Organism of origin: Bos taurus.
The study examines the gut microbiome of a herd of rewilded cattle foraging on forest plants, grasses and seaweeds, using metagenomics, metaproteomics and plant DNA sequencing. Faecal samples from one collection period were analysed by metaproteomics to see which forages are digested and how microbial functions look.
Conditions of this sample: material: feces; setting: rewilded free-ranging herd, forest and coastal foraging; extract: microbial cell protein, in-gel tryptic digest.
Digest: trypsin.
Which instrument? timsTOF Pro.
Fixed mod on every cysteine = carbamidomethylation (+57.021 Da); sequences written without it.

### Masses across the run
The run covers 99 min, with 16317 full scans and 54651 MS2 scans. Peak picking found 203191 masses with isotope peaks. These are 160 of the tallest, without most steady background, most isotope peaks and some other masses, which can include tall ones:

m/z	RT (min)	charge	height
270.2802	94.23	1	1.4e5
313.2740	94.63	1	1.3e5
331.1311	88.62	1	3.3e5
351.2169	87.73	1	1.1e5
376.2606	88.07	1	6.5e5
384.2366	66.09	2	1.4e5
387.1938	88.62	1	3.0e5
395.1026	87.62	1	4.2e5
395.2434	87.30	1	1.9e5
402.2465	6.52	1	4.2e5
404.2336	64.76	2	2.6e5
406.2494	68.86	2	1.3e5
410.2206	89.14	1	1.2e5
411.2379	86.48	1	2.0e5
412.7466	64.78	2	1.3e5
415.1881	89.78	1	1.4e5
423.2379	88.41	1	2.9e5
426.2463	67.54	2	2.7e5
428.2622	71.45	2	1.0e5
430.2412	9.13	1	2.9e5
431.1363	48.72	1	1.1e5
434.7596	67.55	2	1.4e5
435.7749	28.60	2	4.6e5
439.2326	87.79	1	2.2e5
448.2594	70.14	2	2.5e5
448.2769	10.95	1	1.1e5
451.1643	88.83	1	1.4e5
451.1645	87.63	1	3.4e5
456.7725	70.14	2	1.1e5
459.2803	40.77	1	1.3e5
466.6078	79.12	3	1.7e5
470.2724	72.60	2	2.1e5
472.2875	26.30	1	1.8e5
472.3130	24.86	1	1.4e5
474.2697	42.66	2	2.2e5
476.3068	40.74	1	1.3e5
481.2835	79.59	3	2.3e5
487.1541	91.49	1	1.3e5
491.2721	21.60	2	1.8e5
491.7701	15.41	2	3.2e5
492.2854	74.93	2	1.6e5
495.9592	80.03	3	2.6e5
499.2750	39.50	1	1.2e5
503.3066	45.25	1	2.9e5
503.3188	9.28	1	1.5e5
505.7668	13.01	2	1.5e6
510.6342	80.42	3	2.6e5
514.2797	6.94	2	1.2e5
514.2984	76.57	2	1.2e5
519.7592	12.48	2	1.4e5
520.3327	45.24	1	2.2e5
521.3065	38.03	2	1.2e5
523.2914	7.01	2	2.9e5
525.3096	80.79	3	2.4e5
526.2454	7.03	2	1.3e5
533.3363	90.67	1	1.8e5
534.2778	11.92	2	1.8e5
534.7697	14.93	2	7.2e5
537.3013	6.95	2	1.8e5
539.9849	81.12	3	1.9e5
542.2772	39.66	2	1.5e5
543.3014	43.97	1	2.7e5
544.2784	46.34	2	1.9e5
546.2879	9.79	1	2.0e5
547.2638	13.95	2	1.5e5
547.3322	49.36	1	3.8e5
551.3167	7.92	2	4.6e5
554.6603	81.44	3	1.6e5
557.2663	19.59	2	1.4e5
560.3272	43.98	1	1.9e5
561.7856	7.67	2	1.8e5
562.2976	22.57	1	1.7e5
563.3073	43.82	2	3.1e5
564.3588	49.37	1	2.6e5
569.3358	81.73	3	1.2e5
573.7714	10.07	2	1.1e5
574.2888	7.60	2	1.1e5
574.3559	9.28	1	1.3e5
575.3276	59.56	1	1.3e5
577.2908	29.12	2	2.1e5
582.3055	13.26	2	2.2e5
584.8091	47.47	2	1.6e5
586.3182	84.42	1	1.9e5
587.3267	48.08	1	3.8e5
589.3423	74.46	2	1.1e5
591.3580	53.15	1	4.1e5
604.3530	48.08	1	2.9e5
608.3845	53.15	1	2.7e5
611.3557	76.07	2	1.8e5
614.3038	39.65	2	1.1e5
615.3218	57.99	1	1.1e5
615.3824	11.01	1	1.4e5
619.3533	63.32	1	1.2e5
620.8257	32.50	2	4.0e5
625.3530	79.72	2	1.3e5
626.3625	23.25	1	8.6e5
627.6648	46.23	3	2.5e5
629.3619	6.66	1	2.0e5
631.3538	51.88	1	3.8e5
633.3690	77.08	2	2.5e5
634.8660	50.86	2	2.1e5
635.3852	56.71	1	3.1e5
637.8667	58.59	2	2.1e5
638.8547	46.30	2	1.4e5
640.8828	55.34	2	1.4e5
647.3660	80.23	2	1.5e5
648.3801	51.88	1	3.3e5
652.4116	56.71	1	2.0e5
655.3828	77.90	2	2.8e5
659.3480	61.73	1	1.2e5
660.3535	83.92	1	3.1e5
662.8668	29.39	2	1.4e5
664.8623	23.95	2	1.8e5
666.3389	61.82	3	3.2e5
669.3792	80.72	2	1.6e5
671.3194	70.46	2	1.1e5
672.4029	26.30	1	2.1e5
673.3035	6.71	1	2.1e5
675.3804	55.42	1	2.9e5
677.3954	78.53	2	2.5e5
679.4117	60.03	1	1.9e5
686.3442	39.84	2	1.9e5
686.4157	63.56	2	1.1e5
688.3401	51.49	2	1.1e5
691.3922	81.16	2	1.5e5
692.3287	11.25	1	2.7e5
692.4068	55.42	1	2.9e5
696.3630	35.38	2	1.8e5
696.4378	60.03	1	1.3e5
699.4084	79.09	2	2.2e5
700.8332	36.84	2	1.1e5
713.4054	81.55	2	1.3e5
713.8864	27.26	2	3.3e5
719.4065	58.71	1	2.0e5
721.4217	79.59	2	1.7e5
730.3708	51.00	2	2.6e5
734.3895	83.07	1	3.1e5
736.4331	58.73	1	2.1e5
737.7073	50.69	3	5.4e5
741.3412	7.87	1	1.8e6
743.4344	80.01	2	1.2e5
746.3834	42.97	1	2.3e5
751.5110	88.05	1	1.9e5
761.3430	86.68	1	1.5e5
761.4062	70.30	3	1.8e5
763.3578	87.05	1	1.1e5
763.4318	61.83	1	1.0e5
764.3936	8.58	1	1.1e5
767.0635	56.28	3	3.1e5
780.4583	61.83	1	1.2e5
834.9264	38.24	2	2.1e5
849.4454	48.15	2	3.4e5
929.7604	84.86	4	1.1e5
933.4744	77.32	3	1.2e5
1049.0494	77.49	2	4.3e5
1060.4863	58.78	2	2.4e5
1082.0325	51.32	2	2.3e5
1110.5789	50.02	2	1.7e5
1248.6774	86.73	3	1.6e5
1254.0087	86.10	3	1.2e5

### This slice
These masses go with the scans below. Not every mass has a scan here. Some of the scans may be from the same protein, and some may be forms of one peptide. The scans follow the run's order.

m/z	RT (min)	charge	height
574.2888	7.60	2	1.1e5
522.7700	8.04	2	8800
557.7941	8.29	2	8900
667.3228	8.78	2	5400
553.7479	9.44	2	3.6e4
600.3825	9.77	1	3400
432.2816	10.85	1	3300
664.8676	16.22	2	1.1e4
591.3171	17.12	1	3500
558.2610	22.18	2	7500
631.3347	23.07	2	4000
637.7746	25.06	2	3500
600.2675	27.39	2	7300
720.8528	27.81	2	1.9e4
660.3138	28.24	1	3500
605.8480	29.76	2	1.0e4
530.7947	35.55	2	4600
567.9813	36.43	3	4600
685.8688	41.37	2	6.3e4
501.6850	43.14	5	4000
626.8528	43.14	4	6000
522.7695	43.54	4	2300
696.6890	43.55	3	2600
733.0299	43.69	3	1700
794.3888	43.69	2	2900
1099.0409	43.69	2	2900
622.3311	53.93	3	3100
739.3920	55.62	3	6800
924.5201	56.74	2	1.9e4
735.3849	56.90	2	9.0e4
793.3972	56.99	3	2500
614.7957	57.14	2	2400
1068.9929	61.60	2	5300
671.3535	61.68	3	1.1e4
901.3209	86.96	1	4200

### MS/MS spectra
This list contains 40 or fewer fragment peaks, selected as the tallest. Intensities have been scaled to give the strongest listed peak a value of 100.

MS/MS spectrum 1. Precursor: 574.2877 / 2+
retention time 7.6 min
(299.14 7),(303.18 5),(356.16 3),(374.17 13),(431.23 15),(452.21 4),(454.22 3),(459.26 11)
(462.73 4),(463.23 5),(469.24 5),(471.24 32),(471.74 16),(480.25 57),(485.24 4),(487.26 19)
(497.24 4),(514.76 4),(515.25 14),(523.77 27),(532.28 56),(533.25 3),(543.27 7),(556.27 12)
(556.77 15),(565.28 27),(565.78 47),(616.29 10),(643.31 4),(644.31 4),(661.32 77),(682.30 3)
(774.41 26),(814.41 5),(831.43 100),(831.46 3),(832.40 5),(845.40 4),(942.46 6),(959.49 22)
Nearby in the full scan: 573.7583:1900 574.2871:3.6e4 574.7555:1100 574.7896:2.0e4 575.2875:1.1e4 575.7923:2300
Matched peaks: {"y2 +QR": 303.18, "y3 +Q": 431.23, "y4 +T": 532.28, "y5 +E": 661.32, "y6 +L": 774.41, "y7 +G": 831.43, "y8 +Q": 959.49, "y8++": 480.25, "y9++ +S": 523.77, "b4": 374.17, "b5 +L": 487.26, "b6 +E": 616.29, "b8 +TQ": 845.40, "y4-NH3": 515.25, "y5-H2O": 643.31, "y7-NH3": 814.41, "y8-NH3": 942.46, "y8-H2O++": 471.24, "y8-NH3++": 471.74, "y9-H2O++": 514.76, "b3-H2O": 299.14, "b4-H2O": 356.16, "b5-H2O": 469.24, "a5": 459.26, "parent-H2O++": 565.28, "parent-NH3++": 565.78}
Putative peptide: TSQGLETQQR
How sure: 99%
Source protein: Complement C3 (C3, Q2UVX4)

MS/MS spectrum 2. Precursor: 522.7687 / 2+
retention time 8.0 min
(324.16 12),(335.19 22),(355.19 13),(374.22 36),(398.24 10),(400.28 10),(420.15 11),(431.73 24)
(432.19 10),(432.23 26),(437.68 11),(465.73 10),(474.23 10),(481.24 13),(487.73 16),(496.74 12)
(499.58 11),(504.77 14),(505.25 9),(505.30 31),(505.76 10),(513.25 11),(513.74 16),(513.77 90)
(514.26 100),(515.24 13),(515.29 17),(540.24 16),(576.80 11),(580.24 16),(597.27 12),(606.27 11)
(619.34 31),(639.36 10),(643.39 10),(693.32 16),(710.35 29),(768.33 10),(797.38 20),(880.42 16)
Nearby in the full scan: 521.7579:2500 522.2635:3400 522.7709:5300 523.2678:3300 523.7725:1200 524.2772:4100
Matched peaks: {"y3 +STK": 335.19, "y5 +GI": 505.30, "y6 +N": 619.34, "y7++ +K": 374.22, "y8++ +D": 431.73, "b5": 540.24, "b6 +G": 597.27, "b7 +I": 710.35, "b8 +S": 797.38, "b6-NH3": 580.24, "b7-NH3": 693.32, "b9-H2O": 880.42, "parent-H2O++": 513.77, "parent-NH3++": 514.26, "y8++ isotope": 432.23}
Putative peptide: (pyro)-QADKNGISTK
How sure: 99%
Source protein: Complement C3 (C3, Q2UVX4)

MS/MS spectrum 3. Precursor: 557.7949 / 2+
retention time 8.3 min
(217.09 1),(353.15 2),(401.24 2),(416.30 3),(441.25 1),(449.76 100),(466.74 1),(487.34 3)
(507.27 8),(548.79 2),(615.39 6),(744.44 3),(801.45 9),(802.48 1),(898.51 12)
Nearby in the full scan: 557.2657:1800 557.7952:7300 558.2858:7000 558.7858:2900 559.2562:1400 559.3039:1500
Matched peaks: {"y3 +KIR": 416.30, "y4 +A": 487.34, "y5 +Q": 615.39, "y6 +E": 744.44, "y7 +G": 801.45, "y7++": 401.24, "y8 +P": 898.51, "y8++": 449.76, "y9++ +D": 507.27, "y8-NH3++": 441.25, "b4-H2O": 353.15, "parent-H2O++": 548.79}
Putative peptide: TDPGEQAKIR
How sure: 99%
Source protein: Complement C3 (C3, Q2UVX4)

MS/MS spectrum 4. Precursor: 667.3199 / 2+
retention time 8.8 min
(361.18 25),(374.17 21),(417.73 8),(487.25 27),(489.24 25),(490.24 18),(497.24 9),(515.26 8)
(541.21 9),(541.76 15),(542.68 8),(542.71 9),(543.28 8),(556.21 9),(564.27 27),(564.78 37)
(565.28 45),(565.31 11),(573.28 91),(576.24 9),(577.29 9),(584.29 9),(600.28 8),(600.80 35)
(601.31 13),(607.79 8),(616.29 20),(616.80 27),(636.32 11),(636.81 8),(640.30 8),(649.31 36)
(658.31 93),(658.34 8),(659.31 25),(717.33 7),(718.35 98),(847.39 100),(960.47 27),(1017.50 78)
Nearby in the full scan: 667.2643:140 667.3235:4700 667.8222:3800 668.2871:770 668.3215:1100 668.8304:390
Against scan 1, the neutral mass is about 186.06 Da heavier. Shared peaks include scan 1's b4, b5 and b6. Shifted by that mass: that scan's y2 to 489.24 (y4 here), y4 to 718.35 (y6 here), y5 to 847.39 (y7 here), y6 to 960.47 (y8 here), y7 to 1017.50 (y9 here).
Matched peaks: {"y3 +RAD": 361.18, "y4 +Q": 489.24, "y6 +TQ": 718.35, "y7 +E": 847.39, "y8 +L": 960.47, "y9 +G": 1017.50, "y10++ +Q": 573.28, "y11++ +S": 616.80, "b4": 374.17, "b5 +L": 487.25, "b6 +E": 616.29, "b7 +T": 717.33, "b10++ +QQR": 565.28, "b11++ +A": 600.80, "y5-NH3": 600.28, "y10-H2O++": 564.27, "y11-H2O++": 607.79, "parent-H2O++": 658.31, "y10-H2O++ isotope": 564.78}
Putative peptide: TSQGLETQQRAD
How sure: 99%
Source protein: Complement C3 (C3, Q2UVX4)

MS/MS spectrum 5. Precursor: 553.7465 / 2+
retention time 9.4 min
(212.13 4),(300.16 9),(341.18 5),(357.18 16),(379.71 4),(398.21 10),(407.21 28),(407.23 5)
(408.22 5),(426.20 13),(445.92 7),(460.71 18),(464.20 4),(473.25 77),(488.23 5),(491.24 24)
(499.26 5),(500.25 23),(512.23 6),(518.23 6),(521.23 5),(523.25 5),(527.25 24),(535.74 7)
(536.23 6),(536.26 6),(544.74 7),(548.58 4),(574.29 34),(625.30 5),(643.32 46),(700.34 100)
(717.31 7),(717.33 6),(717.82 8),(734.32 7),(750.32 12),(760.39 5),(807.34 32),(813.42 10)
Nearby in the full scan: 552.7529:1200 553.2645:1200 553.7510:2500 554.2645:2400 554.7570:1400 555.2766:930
Matched peaks: -
Putative peptide: no peptide assigned

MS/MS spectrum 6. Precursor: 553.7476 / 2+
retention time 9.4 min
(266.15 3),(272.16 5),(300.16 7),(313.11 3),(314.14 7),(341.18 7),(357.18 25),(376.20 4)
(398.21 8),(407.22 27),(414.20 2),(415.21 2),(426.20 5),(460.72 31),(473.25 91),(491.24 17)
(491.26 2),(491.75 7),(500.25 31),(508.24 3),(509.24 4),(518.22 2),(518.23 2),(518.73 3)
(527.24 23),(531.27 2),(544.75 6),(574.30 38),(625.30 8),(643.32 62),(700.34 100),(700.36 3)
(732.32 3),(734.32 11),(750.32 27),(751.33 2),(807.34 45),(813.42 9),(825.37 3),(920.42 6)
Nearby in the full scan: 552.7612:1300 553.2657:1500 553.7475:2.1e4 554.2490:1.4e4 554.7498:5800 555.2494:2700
Matched peaks: -
Putative peptide: no peptide assigned

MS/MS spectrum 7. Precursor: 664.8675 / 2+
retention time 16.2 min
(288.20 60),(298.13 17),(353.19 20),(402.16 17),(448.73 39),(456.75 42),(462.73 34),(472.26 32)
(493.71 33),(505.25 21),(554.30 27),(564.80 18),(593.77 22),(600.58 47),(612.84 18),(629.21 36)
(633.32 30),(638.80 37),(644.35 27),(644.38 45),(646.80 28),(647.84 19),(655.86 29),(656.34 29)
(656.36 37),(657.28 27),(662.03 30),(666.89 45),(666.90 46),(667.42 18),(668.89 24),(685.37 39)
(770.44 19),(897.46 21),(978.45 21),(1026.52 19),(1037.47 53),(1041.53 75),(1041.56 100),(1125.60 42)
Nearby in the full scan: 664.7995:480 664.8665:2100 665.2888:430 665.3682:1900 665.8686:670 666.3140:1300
Matched peaks: {"y2 +IR": 288.20, "y5 +QVE": 644.38, "b6": 685.37, "b8++ +QV": 456.75, "b9 +E": 1041.53, "y8-NH3": 1026.52, "y9-NH3": 1125.60, "y10-NH3++": 612.84, "parent-H2O++": 655.86, "parent-NH3++": 656.36}
Putative peptide: SVVRNEQVEIR
How sure: 30%
Source protein: Complement C3 (C3, Q2UVX4), if the peptide is right

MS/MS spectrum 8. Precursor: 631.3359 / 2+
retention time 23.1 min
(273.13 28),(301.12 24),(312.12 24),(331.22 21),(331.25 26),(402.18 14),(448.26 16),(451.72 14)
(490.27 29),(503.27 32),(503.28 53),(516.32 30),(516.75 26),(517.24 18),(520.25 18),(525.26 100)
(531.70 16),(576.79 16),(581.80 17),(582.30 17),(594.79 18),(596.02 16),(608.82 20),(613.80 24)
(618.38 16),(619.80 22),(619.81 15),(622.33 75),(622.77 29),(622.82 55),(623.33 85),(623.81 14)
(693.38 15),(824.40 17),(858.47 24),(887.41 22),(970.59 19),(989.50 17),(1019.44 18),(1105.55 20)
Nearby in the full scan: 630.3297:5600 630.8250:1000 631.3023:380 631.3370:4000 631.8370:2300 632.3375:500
Matched peaks: {"y2 +RR": 331.22, "y4 +GD": 503.27, "y8++": 451.72, "y9++ +F": 525.26, "y10++ +I": 581.80, "b5": 516.32, "y9-NH3++": 516.75, "parent-H2O++": 622.33, "parent-NH3++": 622.82, "y10++ isotope": 582.30, "parent-NH3++ isotope": 623.33}
Putative peptide: VIFGVQDGDRR
How sure: 99%
Source protein: Complement C3 (C3, Q2UVX4)

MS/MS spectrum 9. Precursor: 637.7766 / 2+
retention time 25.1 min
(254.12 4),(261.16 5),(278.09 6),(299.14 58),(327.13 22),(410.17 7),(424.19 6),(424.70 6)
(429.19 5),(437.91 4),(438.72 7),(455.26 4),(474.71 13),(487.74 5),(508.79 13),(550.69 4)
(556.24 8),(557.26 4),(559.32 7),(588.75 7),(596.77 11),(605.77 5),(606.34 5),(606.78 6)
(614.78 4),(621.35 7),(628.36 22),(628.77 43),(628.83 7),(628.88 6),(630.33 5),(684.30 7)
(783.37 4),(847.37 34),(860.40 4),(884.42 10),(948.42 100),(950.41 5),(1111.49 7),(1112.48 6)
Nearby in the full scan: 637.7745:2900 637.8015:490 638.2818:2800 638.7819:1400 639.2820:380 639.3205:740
Matched peaks: {"y3 +M(diox)NK": 424.19, "y5 +M(ox)I": 684.30, "y6 +Y": 847.37, "y7 +T": 948.42, "y7++": 474.71, "y8 +Y": 1111.49, "y8++": 556.24, "b2 +YY": 327.13, "y6-CH4SO": 783.37, "y7-CH4SO": 884.42, "b3-H2O": 410.17, "a2": 299.14, "parent-H2O++": 628.77}
Putative peptide: YYTYM(ox)IM(diox)NK
How sure: 90%
Source protein: Complement C3 (C3, Q2UVX4)

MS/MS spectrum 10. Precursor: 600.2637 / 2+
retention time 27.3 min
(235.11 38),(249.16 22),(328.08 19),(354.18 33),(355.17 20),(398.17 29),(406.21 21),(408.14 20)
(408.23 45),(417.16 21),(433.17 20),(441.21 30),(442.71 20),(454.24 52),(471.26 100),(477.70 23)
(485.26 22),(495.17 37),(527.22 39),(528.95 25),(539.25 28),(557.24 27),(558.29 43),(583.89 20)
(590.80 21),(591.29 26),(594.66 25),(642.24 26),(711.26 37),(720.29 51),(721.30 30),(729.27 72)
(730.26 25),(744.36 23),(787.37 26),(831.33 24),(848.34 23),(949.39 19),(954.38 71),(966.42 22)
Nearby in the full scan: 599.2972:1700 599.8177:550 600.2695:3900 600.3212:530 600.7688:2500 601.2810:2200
Matched peaks: {"y4": 471.26, "y5 +S": 558.29, "b3 +AYY": 398.17, "b4 +E": 527.22, "b5 +D": 642.24, "b6 +S": 729.27, "b8 +PQ": 954.38, "b6-H2O": 711.26, "int. PQQ": 354.18, "int. YED": 408.14, "int. SPQQ": 441.21, "int. YEDS": 495.17}
Putative peptide: AYYEDSPQQV
How sure: 99%
Source protein: Complement C3 (C3, Q2UVX4)

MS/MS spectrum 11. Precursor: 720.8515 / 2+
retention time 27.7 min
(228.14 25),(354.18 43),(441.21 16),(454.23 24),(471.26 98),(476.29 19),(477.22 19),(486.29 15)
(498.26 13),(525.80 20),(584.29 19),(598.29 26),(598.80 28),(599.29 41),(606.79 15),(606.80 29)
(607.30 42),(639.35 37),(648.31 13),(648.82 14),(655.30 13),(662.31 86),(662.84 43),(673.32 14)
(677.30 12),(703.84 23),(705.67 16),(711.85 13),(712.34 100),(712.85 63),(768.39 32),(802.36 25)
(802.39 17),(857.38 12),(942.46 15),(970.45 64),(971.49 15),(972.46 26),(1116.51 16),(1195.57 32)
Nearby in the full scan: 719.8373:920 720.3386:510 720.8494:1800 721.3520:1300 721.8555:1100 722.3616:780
Against scan 10, the neutral mass is about 241.18 Da heavier. The peaks in common include that scan's y4. Moved by the same mass: scan 10's b3 to 639.35 (b5 here), b4 to 768.39 (b6 here), b6 to 970.45 (b8 here), b8 to 1195.57 (b10 here).
Matched peaks: {"y4": 471.26, "y6 +DS": 673.32, "y7 +E": 802.36, "b4": 476.29, "b5 +Y": 639.35, "b6 +E": 768.39, "b8 +DS": 970.45, "b10 +PQ": 1195.57, "b10++": 598.29, "b11++ +Q": 662.31, "y2-H2O": 228.14, "y4-NH3": 454.23, "y6-H2O": 655.30, "b8-NH3++": 477.22, "parent-H2O++": 711.85, "parent-NH3++": 712.34}
Putative peptide: IKAYYEDSPQQV
How sure: 99%
Source protein: Complement C3 (C3, Q2UVX4)

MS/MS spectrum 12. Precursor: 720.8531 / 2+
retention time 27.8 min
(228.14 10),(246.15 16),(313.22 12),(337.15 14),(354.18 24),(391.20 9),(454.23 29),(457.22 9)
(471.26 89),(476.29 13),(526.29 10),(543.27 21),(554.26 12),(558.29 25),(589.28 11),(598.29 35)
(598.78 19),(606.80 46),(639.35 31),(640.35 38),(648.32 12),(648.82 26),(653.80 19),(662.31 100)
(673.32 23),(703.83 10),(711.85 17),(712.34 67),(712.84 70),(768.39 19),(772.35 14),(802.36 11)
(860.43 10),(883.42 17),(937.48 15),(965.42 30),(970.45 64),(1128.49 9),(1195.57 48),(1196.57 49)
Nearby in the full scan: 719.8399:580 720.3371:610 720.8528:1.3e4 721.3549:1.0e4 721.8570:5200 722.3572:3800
The same precursor as scan 11 and at about the same time. Shared peaks include scan 11's b6, b8, b10, b10++, b11++, y4, y6 and y7.
Matched peaks: {"y2 +QV": 246.15, "y4 +PQ": 471.26, "y5 +S": 558.29, "y6 +D": 673.32, "y7 +E": 802.36, "y8 +Y": 965.42, "y9 +Y": 1128.49, "b3 +IKA": 313.22, "b4 +Y": 476.29, "b5 +Y": 639.35, "b6 +E": 768.39, "b7 +D": 883.42, "b8 +S": 970.45, "b10 +PQ": 1195.57, "b10++": 598.29, "b11++ +Q": 662.31, "y4-NH3": 454.23, "b10-H2O++": 589.28, "b11-NH3++": 653.80, "parent-H2O++": 711.85, "parent-NH3++": 712.34, "int. PQQ": 354.18, "parent-NH3++ isotope": 712.84, "b10 isotope": 1196.57}
Putative peptide: IKAYYEDSPQQV
How sure: 99%
Source protein: Complement C3 (C3, Q2UVX4)

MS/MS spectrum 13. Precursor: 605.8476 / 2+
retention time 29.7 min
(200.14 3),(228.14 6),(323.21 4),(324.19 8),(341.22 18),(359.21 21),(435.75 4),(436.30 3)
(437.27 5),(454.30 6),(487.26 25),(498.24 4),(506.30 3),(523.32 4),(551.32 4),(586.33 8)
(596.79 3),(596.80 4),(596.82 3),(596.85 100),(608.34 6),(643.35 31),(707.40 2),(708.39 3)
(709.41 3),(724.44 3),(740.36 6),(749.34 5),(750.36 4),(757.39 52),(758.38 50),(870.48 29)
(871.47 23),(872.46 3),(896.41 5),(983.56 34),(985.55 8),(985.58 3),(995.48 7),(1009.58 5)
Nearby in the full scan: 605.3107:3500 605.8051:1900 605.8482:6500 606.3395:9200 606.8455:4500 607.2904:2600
Matched peaks: {"y3 +PSR": 359.21, "y4 +Q": 487.26, "y5 +V": 586.33, "y6 +G": 643.35, "y7 +N": 757.39, "y8 +L": 870.48, "y8++": 435.75, "y9 +L": 983.56, "b2 +QV": 228.14, "b3 +L": 341.22, "b4 +L": 454.30, "b7 +NGV": 724.44, "y7-NH3": 740.36, "b3-H2O": 323.21, "b3-NH3": 324.19, "b4-H2O": 436.30, "b4-NH3": 437.27, "b5-NH3": 551.32, "b6-NH3": 608.34, "b7-NH3": 707.40, "a2": 200.14, "parent-H2O++": 596.85}
Putative peptide: QVLLNGVQPSR
How sure: 99%
Source protein: Complement C3 (C3, Q2UVX4)

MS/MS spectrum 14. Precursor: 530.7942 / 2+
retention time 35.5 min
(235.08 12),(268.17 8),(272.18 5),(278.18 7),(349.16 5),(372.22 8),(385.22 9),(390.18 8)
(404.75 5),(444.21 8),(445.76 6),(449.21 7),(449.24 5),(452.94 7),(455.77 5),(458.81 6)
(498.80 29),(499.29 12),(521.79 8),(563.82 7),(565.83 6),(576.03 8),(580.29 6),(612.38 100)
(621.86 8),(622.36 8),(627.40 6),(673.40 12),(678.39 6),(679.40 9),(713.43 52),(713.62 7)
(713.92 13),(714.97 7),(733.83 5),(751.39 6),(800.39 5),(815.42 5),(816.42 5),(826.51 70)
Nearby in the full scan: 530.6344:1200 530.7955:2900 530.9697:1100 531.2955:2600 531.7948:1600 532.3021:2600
Matched peaks: {"y5": 612.38, "y6 +T": 713.43, "y7 +I": 826.51, "b2 +SM(ox)": 235.08, "b4 +IT": 449.21, "parent-CH4SO++": 498.80, "parent-H2O++": 521.79}
Putative peptide: SM(ox)ITPNILR
How sure: 55%
Source protein: Complement C3 (C3, Q2UVX4), if the peptide is right

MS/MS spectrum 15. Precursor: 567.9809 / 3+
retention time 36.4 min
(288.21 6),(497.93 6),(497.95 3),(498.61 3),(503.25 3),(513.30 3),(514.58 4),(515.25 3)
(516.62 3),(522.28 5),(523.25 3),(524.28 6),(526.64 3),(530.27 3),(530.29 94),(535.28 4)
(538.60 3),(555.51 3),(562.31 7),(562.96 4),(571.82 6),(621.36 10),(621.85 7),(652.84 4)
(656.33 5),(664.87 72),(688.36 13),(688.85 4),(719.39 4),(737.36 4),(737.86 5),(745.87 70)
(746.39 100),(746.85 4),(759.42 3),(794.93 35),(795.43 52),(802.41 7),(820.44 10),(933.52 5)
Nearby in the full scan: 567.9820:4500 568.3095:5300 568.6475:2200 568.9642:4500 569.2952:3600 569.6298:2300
Matched peaks: {"y2 +IR": 288.21, "y8++": 522.28, "y9++ +V": 571.82, "y10++ +V": 621.36, "y11++ +S": 664.87, "y12++ +Y": 746.39, "y12+++": 497.93, "y13++ +P": 794.93, "y13+++": 530.29, "parent-NH3+++": 562.31, "y13++ isotope": 795.43}
Putative peptide: LPYSVVRNEQVEIR
How sure: 99%
Source protein: Complement C3 (C3, Q2UVX4)
Probably co-isolated: TLDANQEITDLESKK [z=3] - b5 515.25, y6 719.39, y7 820.44, y8 933.52

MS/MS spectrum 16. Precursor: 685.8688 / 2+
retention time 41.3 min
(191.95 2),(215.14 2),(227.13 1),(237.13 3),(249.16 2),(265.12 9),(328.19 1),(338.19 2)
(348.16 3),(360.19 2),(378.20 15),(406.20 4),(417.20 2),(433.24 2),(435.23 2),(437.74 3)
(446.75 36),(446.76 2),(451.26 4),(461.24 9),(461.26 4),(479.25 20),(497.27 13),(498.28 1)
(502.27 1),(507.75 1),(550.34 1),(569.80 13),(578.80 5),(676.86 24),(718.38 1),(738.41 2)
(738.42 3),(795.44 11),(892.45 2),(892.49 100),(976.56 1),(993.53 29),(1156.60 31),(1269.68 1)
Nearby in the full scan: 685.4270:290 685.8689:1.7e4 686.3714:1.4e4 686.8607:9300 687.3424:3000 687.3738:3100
Matched peaks: {"y2 +YR": 338.19, "y3 +L": 451.26, "y4 +V": 550.34, "y6 +ST": 738.41, "y7 +G": 795.44, "y8 +P": 892.49, "y8++": 446.75, "y9 +T": 993.53, "y9++": 497.27, "y10 +Y": 1156.60, "y10++": 578.80, "y11 +I": 1269.68, "b2 +TI": 215.14, "b3 +Y": 378.20, "b4 +T": 479.25, "y8-H2O++": 437.74, "y10-H2O++": 569.80, "b3-H2O": 360.19, "b4-H2O": 461.24, "parent-H2O++": 676.86, "int. YT-CO": 237.13, "int. YT": 265.12}
Putative peptide: TIYTPGSTVLYR
How sure: 99%
Source protein: Complement C3 (C3, Q2UVX4)

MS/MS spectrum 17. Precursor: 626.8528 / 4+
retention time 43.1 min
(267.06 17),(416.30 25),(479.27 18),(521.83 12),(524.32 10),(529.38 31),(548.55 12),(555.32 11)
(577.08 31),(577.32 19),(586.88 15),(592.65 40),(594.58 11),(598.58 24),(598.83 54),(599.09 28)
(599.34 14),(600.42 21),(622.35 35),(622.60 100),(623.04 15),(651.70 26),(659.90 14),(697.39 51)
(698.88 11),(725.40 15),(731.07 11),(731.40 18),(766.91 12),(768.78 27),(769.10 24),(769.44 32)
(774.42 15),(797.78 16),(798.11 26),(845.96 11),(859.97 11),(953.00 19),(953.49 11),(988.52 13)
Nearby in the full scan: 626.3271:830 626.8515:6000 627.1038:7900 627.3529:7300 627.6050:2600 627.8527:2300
Matched peaks: {"y3 +LKR": 416.30, "y4 +I": 529.38, "y5 +A": 600.42, "y9++": 479.27, "y13++": 698.88, "y18+++": 651.70, "y19+++ +H": 697.39, "y20+++ +T": 731.07, "y20++++": 548.55, "y22+++ +SL": 797.78, "y22++++": 598.58, "b12++": 659.90, "b14++ +ND": 774.42, "b16++ +GN": 859.97, "b17+++ +G": 592.65, "b18++ +E": 953.00, "b19++ +A": 988.52, "parent-H2O++++": 622.35, "parent-NH3++++": 622.60, "y22++++ isotope": 598.83, "y22++++ 2nd isotope": 599.09, "y22++++ 3rd isotope": 599.34, "y20+++ isotope": 731.40, "y22+++ isotope": 798.11}
Putative peptide: ISLTHSLTRVPINDGNGEAILKR
How sure: 99%
Source protein: Complement C3 (C3, Q2UVX4)

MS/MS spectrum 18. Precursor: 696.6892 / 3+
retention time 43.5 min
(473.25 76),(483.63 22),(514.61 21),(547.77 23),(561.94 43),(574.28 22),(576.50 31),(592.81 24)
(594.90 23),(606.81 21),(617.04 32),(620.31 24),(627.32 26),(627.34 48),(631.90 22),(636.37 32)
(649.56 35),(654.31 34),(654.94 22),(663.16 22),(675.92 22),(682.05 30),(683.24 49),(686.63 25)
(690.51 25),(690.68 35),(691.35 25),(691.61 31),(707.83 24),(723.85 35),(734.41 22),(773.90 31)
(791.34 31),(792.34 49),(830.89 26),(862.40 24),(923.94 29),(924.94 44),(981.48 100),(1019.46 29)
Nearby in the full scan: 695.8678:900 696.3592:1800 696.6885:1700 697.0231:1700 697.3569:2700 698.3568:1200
Matched peaks: {"y5": 473.25, "y6 +T": 574.28, "y8 +GC": 791.34, "y10 +DI": 1019.46, "y14++": 723.85, "y16++ +DV": 830.89, "y17++ +W": 923.94, "b10++": 592.81, "parent-H2O+++": 690.68}
Putative peptide: KIWDVVEKADIGCTPGSGR
How sure: 90%
Source protein: Complement C3 (C3, Q2UVX4)

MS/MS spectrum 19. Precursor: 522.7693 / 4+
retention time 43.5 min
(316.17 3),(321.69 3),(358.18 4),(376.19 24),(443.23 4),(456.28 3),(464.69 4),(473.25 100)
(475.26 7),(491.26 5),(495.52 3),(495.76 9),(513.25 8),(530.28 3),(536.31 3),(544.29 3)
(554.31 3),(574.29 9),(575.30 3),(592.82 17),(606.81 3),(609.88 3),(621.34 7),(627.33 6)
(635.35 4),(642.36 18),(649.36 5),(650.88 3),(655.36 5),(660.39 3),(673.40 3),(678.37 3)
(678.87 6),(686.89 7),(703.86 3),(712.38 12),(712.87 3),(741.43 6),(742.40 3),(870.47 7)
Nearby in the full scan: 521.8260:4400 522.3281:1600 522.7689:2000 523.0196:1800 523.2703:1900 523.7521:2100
Matched peaks: {"y4": 376.19, "y5 +P": 473.25, "b5": 642.36, "b6 +V": 741.43, "b7 +E": 870.47, "b10++ +KAD": 592.82, "b11++ +I": 649.36, "y4-H2O": 358.18, "int. VVEK": 456.28}
Putative peptide: KIWDVVEKADIGCTPGSGR
How sure: 90%
Source protein: Complement C3 (C3, Q2UVX4)

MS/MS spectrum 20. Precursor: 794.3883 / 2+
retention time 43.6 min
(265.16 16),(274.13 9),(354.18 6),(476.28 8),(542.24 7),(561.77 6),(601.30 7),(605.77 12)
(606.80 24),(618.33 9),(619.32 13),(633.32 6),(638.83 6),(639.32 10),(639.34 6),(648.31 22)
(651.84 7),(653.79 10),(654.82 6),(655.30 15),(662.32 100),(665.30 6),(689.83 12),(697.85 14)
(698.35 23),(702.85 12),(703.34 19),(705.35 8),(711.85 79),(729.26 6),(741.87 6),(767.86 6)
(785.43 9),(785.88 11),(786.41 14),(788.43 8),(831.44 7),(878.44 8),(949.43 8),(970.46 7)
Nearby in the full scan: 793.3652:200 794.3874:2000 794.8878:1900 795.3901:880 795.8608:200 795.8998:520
Relative to scan 12, this peptide measures about 147.07 Da heavier. Shared peaks include that scan's b4, b5, b8 and b11++. Shifted by that mass: scan 12's y4 to 618.33 (y5 here), y5 to 705.35 (y6 here), y7 to 949.43 (y8 here).
Matched peaks: {"y2 +VF": 265.16, "y5 +PQQ": 618.33, "y6 +S": 705.35, "y8 +ED": 949.43, "b4": 476.28, "b5 +Y": 639.34, "b8 +EDS": 970.46, "b11++ +PQQ": 662.32, "b12++ +V": 711.85, "y5-NH3": 601.30, "b11-NH3++": 653.79, "b12-H2O++": 702.85, "b12-NH3++": 703.34, "parent-NH3++": 785.88, "int. PQQ": 354.18}
Putative peptide: IKAYYEDSPQQVF
How sure: 99%
Source protein: Complement C3 (C3, Q2UVX4)

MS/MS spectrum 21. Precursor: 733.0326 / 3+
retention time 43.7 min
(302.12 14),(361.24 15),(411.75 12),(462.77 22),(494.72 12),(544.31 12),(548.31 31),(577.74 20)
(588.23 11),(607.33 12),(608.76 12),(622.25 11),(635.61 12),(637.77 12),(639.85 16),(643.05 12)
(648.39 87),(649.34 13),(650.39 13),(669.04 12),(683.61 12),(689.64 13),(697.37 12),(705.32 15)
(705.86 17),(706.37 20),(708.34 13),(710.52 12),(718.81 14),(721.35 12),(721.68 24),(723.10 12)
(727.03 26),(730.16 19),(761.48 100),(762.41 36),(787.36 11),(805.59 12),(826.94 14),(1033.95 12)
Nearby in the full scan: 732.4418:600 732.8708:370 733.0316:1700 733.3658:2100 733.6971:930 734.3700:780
Matched peaks: {"y3 +TIK": 361.24, "y6 +STV": 648.39, "y7 +L": 761.48, "y8++ +Y": 462.77, "y10++ +NG": 548.31, "y13++ +NSN": 705.86, "y14++ +L": 762.41, "b7": 787.36, "parent-H2O+++": 727.03, "y13++ isotope": 706.37}
Putative peptide: SNENTQLNSNNGYLSTVTIK
How sure: 90%
Source protein: Complement C3 (C3, Q2UVX4)

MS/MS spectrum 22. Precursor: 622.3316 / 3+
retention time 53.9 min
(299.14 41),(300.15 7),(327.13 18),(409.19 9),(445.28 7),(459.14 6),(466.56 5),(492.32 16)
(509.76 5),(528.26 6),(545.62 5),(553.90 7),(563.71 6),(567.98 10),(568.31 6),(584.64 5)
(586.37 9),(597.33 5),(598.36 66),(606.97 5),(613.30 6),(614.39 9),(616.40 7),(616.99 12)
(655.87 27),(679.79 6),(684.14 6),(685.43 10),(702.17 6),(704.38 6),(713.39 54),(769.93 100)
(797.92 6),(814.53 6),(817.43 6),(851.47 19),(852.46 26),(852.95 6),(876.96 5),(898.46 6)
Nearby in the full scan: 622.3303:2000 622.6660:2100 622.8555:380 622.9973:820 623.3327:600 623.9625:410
Matched peaks: {"y5": 586.37, "y6 +V": 685.43, "y9++ +GLK": 492.32, "y11++ +PD": 598.36, "y12++ +D": 655.87, "y13++ +D": 713.39, "y14++ +I": 769.93, "y15++ +Y": 851.47, "y15+++": 567.98, "b2 +YY": 327.13, "y13-H2O++": 704.38, "a2": 299.14}
Putative peptide: YYIDDPDGLKVNIIAR
How sure: 99%
Source protein: Complement C3 (C3, Q2UVX4)

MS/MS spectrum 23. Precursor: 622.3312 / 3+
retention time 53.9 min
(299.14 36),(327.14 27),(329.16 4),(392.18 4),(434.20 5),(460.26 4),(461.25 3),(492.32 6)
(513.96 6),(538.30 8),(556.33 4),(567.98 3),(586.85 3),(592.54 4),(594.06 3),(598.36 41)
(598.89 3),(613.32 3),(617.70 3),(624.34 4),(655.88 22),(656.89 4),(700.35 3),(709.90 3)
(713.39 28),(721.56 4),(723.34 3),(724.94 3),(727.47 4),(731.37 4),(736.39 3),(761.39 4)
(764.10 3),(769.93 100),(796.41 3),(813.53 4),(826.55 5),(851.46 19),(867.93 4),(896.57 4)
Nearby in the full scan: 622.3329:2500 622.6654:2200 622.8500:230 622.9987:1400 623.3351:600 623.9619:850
The same precursor as scan 22 and at about the same time. Recurring here: that scan's b2, y9++, y11++, y12++, y13++, y14++, y15++ and y15+++.
Matched peaks: {"y7": 813.53, "y9++ +GL": 492.32, "y11++ +PD": 598.36, "y12++ +D": 655.88, "y13++ +D": 713.39, "y14++ +I": 769.93, "y15++ +Y": 851.46, "y15+++": 567.98, "b2 +YY": 327.14, "a2": 299.14}
Putative peptide: YYIDDPDGLKVNIIAR
How sure: 90%
Source protein: Complement C3 (C3, Q2UVX4)

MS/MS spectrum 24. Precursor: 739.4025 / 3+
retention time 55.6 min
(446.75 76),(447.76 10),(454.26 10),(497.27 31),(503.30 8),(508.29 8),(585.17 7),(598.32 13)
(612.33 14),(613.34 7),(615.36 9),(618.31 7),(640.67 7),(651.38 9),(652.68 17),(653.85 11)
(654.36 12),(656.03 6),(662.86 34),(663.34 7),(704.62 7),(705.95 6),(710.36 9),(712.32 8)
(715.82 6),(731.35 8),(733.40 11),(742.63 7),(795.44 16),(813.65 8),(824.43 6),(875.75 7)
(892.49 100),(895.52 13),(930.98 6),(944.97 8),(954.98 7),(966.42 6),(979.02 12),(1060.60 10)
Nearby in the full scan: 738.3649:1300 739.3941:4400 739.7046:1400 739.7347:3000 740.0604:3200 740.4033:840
Relative to scan 16, the neutral mass is about 845.46 Da heavier. Recurring here: that scan's y7, y8, y8++ and y9++. Moved by the same mass: scan 16's b2 to 1060.60 (b9 here).
Matched peaks: {"y5": 651.38, "y7 +GS": 795.44, "y8 +P": 892.49, "y8++": 446.75, "y9++ +T": 497.27, "y17+++": 652.68, "b9": 1060.60, "b10++ +Y": 612.33, "b11++ +T": 662.86, "b11-H2O++": 653.85, "b11-NH3++": 654.36, "parent-H2O+++": 733.40}
Putative peptide: LFIQTDKTIYTPGSTVLYR
How sure: 90%
Source protein: Complement C3 (C3, Q2UVX4)

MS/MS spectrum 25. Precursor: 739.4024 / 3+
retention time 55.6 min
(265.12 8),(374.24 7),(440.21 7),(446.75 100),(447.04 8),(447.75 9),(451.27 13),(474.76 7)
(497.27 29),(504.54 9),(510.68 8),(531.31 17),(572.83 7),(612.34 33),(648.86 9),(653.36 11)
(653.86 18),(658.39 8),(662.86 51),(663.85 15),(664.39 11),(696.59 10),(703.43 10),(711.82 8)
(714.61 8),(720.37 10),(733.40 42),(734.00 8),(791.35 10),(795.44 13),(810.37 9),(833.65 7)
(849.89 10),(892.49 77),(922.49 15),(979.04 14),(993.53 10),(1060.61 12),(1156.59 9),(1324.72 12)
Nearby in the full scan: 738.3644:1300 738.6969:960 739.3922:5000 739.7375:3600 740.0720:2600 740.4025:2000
Same precursor as scan 24 and at about the same time. The peaks in common include that scan's b9, b10++, b11++, y7, y8, y8++ and y9++.
Matched peaks: {"y3 +LYR": 451.27, "y7": 795.44, "y8 +P": 892.49, "y8++": 446.75, "y9 +T": 993.53, "y9++": 497.27, "y10 +Y": 1156.59, "b3 +LFI": 374.24, "b9": 1060.61, "b10++ +Y": 612.34, "b11 +T": 1324.72, "b11++": 662.86, "b11-H2O++": 653.86, "parent-H2O+++": 733.40, "int. YT": 265.12}
Putative peptide: LFIQTDKTIYTPGSTVLYR
How sure: 90%
Source protein: Complement C3 (C3, Q2UVX4)

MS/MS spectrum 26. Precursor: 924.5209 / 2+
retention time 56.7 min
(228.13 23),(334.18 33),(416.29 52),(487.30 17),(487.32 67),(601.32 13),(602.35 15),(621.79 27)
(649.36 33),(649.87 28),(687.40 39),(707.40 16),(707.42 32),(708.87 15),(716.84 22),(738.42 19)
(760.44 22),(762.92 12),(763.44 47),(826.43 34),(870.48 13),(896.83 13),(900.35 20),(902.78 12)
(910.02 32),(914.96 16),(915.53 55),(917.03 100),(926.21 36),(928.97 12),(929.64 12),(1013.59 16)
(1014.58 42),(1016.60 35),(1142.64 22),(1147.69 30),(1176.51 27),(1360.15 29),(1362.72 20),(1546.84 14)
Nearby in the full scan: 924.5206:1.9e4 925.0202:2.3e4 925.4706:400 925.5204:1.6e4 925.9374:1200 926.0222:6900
Matched peaks: {"y4": 416.29, "y5 +A": 487.32, "y6 +D": 602.35, "y10": 1013.59, "y13++ +GVQ": 649.36, "y15++ +LN": 762.92, "b7": 707.42, "parent-H2O++": 915.53}
Putative peptide: (pyro)-QVLLNGVQPSRADALVGK
How sure: 90%
Source protein: Complement C3 (C3, Q2UVX4)

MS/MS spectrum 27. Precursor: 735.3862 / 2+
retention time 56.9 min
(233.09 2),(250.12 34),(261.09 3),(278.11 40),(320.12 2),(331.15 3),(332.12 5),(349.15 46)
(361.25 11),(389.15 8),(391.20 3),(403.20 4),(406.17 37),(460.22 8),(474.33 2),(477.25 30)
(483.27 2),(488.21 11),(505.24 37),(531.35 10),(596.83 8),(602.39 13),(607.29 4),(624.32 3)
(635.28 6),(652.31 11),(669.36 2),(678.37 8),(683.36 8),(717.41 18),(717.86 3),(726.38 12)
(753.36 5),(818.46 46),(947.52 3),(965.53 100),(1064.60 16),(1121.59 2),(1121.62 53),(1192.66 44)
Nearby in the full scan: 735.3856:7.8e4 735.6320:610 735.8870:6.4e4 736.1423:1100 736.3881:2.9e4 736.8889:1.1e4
Matched peaks: {"y3 +TLK": 361.25, "y4 +L": 474.33, "y5 +G": 531.35, "y6 +A": 602.39, "y7 +D": 717.41, "y8 +T": 818.46, "y9 +F": 965.53, "y9++": 483.27, "y10 +V": 1064.60, "y11 +G": 1121.62, "y12 +A": 1192.66, "y12++": 596.83, "y13++ +Y": 678.37, "b2 +NY": 278.11, "b3 +A": 349.15, "b4 +G": 406.17, "b5 +V": 505.24, "b6 +F": 652.31, "b7 +T": 753.36, "y9-H2O": 947.52, "y13-H2O++": 669.36, "b2-NH3": 261.09, "b3-NH3": 332.12, "b4-NH3": 389.15, "b5-NH3": 488.21, "b6-NH3": 635.28, "a2": 250.12, "a5": 477.25, "a6": 624.32, "parent-H2O++": 726.38, "int. YAGV": 391.20}
Putative peptide: NYAGVFTDAGLTLK
How sure: 99%
Source protein: Complement C3 (C3, Q2UVX4)

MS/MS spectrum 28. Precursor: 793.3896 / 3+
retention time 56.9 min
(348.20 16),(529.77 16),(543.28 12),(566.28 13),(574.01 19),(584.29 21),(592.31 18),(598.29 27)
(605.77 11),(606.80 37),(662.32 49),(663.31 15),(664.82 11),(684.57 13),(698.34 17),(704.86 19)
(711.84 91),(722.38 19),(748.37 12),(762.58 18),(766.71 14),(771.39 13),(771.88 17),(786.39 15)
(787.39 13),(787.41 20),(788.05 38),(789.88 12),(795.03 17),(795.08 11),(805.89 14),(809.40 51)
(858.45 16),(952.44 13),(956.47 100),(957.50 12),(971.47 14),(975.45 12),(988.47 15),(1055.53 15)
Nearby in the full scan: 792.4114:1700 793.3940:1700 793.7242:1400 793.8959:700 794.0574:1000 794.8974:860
Relative to scan 20, the neutral mass is about 790.38 Da heavier. Shared peaks include that scan's b11++ and b12++. Shifted by that mass: scan 20's y2 to 1055.53 (y9 here).
Matched peaks: {"y6": 722.38, "y7 +S": 809.40, "y8 +F": 956.47, "y9 +V": 1055.53, "y10++ +Q": 592.31, "y12++ +PQ": 704.86, "y13++ +S": 748.37, "y14++ +D": 805.89, "b10++": 598.29, "b11++ +Q": 662.32, "b12++ +V": 711.84, "b8-H2O": 952.44, "parent-H2O+++": 787.39}
Putative peptide: IKAYYEDSPQQVFSAEFEVK
How sure: 90%
Source protein: Complement C3 (C3, Q2UVX4)

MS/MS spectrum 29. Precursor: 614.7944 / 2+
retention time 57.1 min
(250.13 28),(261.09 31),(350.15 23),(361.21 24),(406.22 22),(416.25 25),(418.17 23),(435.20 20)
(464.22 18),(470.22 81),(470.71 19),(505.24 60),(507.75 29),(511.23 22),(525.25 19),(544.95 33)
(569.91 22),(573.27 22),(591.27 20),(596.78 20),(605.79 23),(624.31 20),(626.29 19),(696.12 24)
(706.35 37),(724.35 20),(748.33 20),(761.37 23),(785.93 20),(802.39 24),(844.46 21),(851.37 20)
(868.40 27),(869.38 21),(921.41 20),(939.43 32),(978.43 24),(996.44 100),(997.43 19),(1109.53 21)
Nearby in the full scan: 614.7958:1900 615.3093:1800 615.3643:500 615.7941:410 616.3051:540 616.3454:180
Relative to scan 27, this peptide measures about 241.18 Da lighter. Shared peaks include scan 27's b5. Shifted by that mass: that scan's y6 to 361.21 (y4 here), y9 to 724.35 (y7 here).
Matched peaks: {"y4": 361.21, "y7 +FTD": 724.35, "b5": 505.24, "b8 +FTD": 868.40, "b9 +A": 939.43, "b10 +G": 996.44, "b11 +L": 1109.53, "y7-H2O": 706.35, "b2-NH3": 261.09, "b8-NH3": 851.37, "b9-H2O": 921.41, "b10-H2O": 978.43, "parent-H2O++": 605.79}
Putative peptide: NYAGVFTDAGLT
How sure: 70%
Source protein: Complement C3 (C3, Q2UVX4), if the peptide is right

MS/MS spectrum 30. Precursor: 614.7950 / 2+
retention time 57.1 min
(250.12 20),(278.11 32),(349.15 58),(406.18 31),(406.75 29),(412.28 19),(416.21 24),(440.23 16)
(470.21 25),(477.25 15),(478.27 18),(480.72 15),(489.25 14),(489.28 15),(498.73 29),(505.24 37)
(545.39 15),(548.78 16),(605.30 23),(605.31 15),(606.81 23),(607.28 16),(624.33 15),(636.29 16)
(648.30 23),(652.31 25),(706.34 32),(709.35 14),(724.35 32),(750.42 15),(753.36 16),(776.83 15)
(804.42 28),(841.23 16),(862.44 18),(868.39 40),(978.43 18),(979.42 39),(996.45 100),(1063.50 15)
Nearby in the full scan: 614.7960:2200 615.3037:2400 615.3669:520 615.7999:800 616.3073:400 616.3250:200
Against scan 27, this peptide measures about 241.18 Da lighter. Recurring here: that scan's b2, b3, b4, b5, b6 and b7. Moved by the same mass: scan 27's y9 to 724.35 (y7 here).
Matched peaks: {"y7": 724.35, "b2 +NY": 278.11, "b3 +A": 349.15, "b4 +G": 406.18, "b5 +V": 505.24, "b6 +F": 652.31, "b7 +T": 753.36, "b8 +D": 868.39, "b10 +AG": 996.45, "y7-H2O": 706.34, "y9-H2O": 862.44, "b10-H2O": 978.43, "b10-NH3": 979.42, "a2": 250.12, "a5": 477.25}
Putative peptide: NYAGVFTDAGLT
How sure: 99%
Source protein: Complement C3 (C3, Q2UVX4)

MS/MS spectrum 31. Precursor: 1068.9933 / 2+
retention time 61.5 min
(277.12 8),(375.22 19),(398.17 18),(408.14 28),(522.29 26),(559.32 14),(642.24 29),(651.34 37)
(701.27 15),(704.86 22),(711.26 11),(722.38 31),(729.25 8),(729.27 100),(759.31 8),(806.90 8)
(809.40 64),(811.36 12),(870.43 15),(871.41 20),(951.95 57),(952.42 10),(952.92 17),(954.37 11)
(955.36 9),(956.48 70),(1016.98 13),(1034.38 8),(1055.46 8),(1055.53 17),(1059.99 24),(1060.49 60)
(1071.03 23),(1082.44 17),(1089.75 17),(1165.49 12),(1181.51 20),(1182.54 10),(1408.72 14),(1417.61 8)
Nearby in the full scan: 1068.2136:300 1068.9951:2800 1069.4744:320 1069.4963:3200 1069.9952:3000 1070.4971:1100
Against scan 28, the neutral mass is about 241.17 Da lighter. Shared peaks include that scan's y6, y7, y8, y9 and y12++.
Matched peaks: {"y3 +EVK": 375.22, "y4 +F": 522.29, "y5 +E": 651.34, "y6 +A": 722.38, "y7 +S": 809.40, "y8 +F": 956.48, "y9 +V": 1055.53, "y12 +PQQ": 1408.72, "y12++": 704.86, "y15++ +EDS": 870.43, "y16++ +Y": 951.95, "b3 +AYY": 398.17, "b5 +ED": 642.24, "b6 +S": 729.27, "b8 +PQ": 954.37, "b9 +Q": 1082.44, "b10 +V": 1181.51, "b6-H2O": 711.26, "parent-H2O++": 1059.99, "parent-NH3++": 1060.49, "int. EF": 277.12, "int. YED": 408.14}
Putative peptide: AYYEDSPQQVFSAEFEVK
How sure: 99%
Source protein: Complement C3 (C3, Q2UVX4)

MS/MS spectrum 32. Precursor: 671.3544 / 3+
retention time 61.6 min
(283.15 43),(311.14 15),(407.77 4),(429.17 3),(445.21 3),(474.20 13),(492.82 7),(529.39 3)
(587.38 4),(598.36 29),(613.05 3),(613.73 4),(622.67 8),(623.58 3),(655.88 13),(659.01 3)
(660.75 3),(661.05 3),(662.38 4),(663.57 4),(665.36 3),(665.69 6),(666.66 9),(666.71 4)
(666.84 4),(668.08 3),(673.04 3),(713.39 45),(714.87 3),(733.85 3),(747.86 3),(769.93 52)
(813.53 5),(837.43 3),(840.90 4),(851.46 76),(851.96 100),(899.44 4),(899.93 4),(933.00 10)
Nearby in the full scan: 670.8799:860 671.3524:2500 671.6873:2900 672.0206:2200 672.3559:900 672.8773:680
Against scan 22, the neutral mass is about 147.07 Da heavier. The peaks in common include scan 22's y11++, y12++, y13++, y14++ and y15++. Moved by the same mass: that scan's b2 to 474.20 (b3 here).
Matched peaks: {"y7": 813.53, "y11++": 598.36, "y12++ +D": 655.88, "y13++ +D": 713.39, "y14++ +I": 769.93, "y15++ +Y": 851.46, "y16++ +Y": 933.00, "b2 +FY": 311.14, "b3 +Y": 474.20, "a2": 283.15, "parent-H2O+++": 665.36, "parent-H2O+++ isotope": 665.69, "y15++ isotope": 851.96}
Putative peptide: FYYIDDPDGLKVNIIAR
How sure: 90%
Source protein: Complement C3 (C3, Q2UVX4)

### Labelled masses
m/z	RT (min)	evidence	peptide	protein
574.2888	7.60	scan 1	TSQGLETQQR	C3
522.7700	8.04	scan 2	(pyro)-QADKNGISTK	C3
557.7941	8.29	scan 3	TDPGEQAKIR	C3
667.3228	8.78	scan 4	TSQGLETQQRAD	C3
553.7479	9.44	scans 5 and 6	no label	-
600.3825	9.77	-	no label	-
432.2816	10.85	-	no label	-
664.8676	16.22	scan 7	SVVRNEQVEIR (only a guess)	C3, if the peptide is right
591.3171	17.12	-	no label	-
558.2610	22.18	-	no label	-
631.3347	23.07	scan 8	VIFGVQDGDRR	C3
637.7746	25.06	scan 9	YYTYM(ox)IM(diox)NK	C3
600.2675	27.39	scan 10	AYYEDSPQQV	C3
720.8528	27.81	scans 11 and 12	IKAYYEDSPQQV	C3
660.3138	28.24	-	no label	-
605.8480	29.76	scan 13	QVLLNGVQPSR	C3
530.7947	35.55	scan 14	SM(ox)ITPNILR (uncertain)	C3, if the peptide is right
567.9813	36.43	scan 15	LPYSVVRNEQVEIR	C3
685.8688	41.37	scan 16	TIYTPGSTVLYR	C3
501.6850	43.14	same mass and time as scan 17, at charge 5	ISLTHSLTRVPINDGNGEAILKR	C3
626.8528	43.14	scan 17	ISLTHSLTRVPINDGNGEAILKR	C3
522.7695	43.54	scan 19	KIWDVVEKADIGCTPGSGR	C3
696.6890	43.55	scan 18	KIWDVVEKADIGCTPGSGR	C3
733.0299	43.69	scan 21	SNENTQLNSNNGYLSTVTIK	C3
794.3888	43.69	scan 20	IKAYYEDSPQQVF	C3
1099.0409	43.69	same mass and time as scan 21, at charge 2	SNENTQLNSNNGYLSTVTIK	C3
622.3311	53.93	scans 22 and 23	YYIDDPDGLKVNIIAR	C3
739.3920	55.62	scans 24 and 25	LFIQTDKTIYTPGSTVLYR	C3
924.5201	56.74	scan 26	(pyro)-QVLLNGVQPSRADALVGK	C3
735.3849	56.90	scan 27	NYAGVFTDAGLTLK	C3
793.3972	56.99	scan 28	IKAYYEDSPQQVFSAEFEVK	C3
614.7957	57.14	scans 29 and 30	NYAGVFTDAGLT	C3
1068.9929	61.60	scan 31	AYYEDSPQQVFSAEFEVK	C3
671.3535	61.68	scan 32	FYYIDDPDGLKVNIIAR	C3
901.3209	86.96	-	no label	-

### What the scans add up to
- Scans 1, 2, 3, 4, 8, 9, 10, 11, 12, 13, 15, 16, 17, 18, 19, 20, 21, 22, 23, 24, 25, 26, 27, 28, 30, 31 and 32: 23 peptides of Complement C3 (C3, Q2UVX4). These scans cover residues 70-89, 129-147, 205-224, 241-257, 270-321, 477-495, 613-657, 779-788 and 834-847 of its 1661 residues. Scans 7, 14 and 29 may belong here too.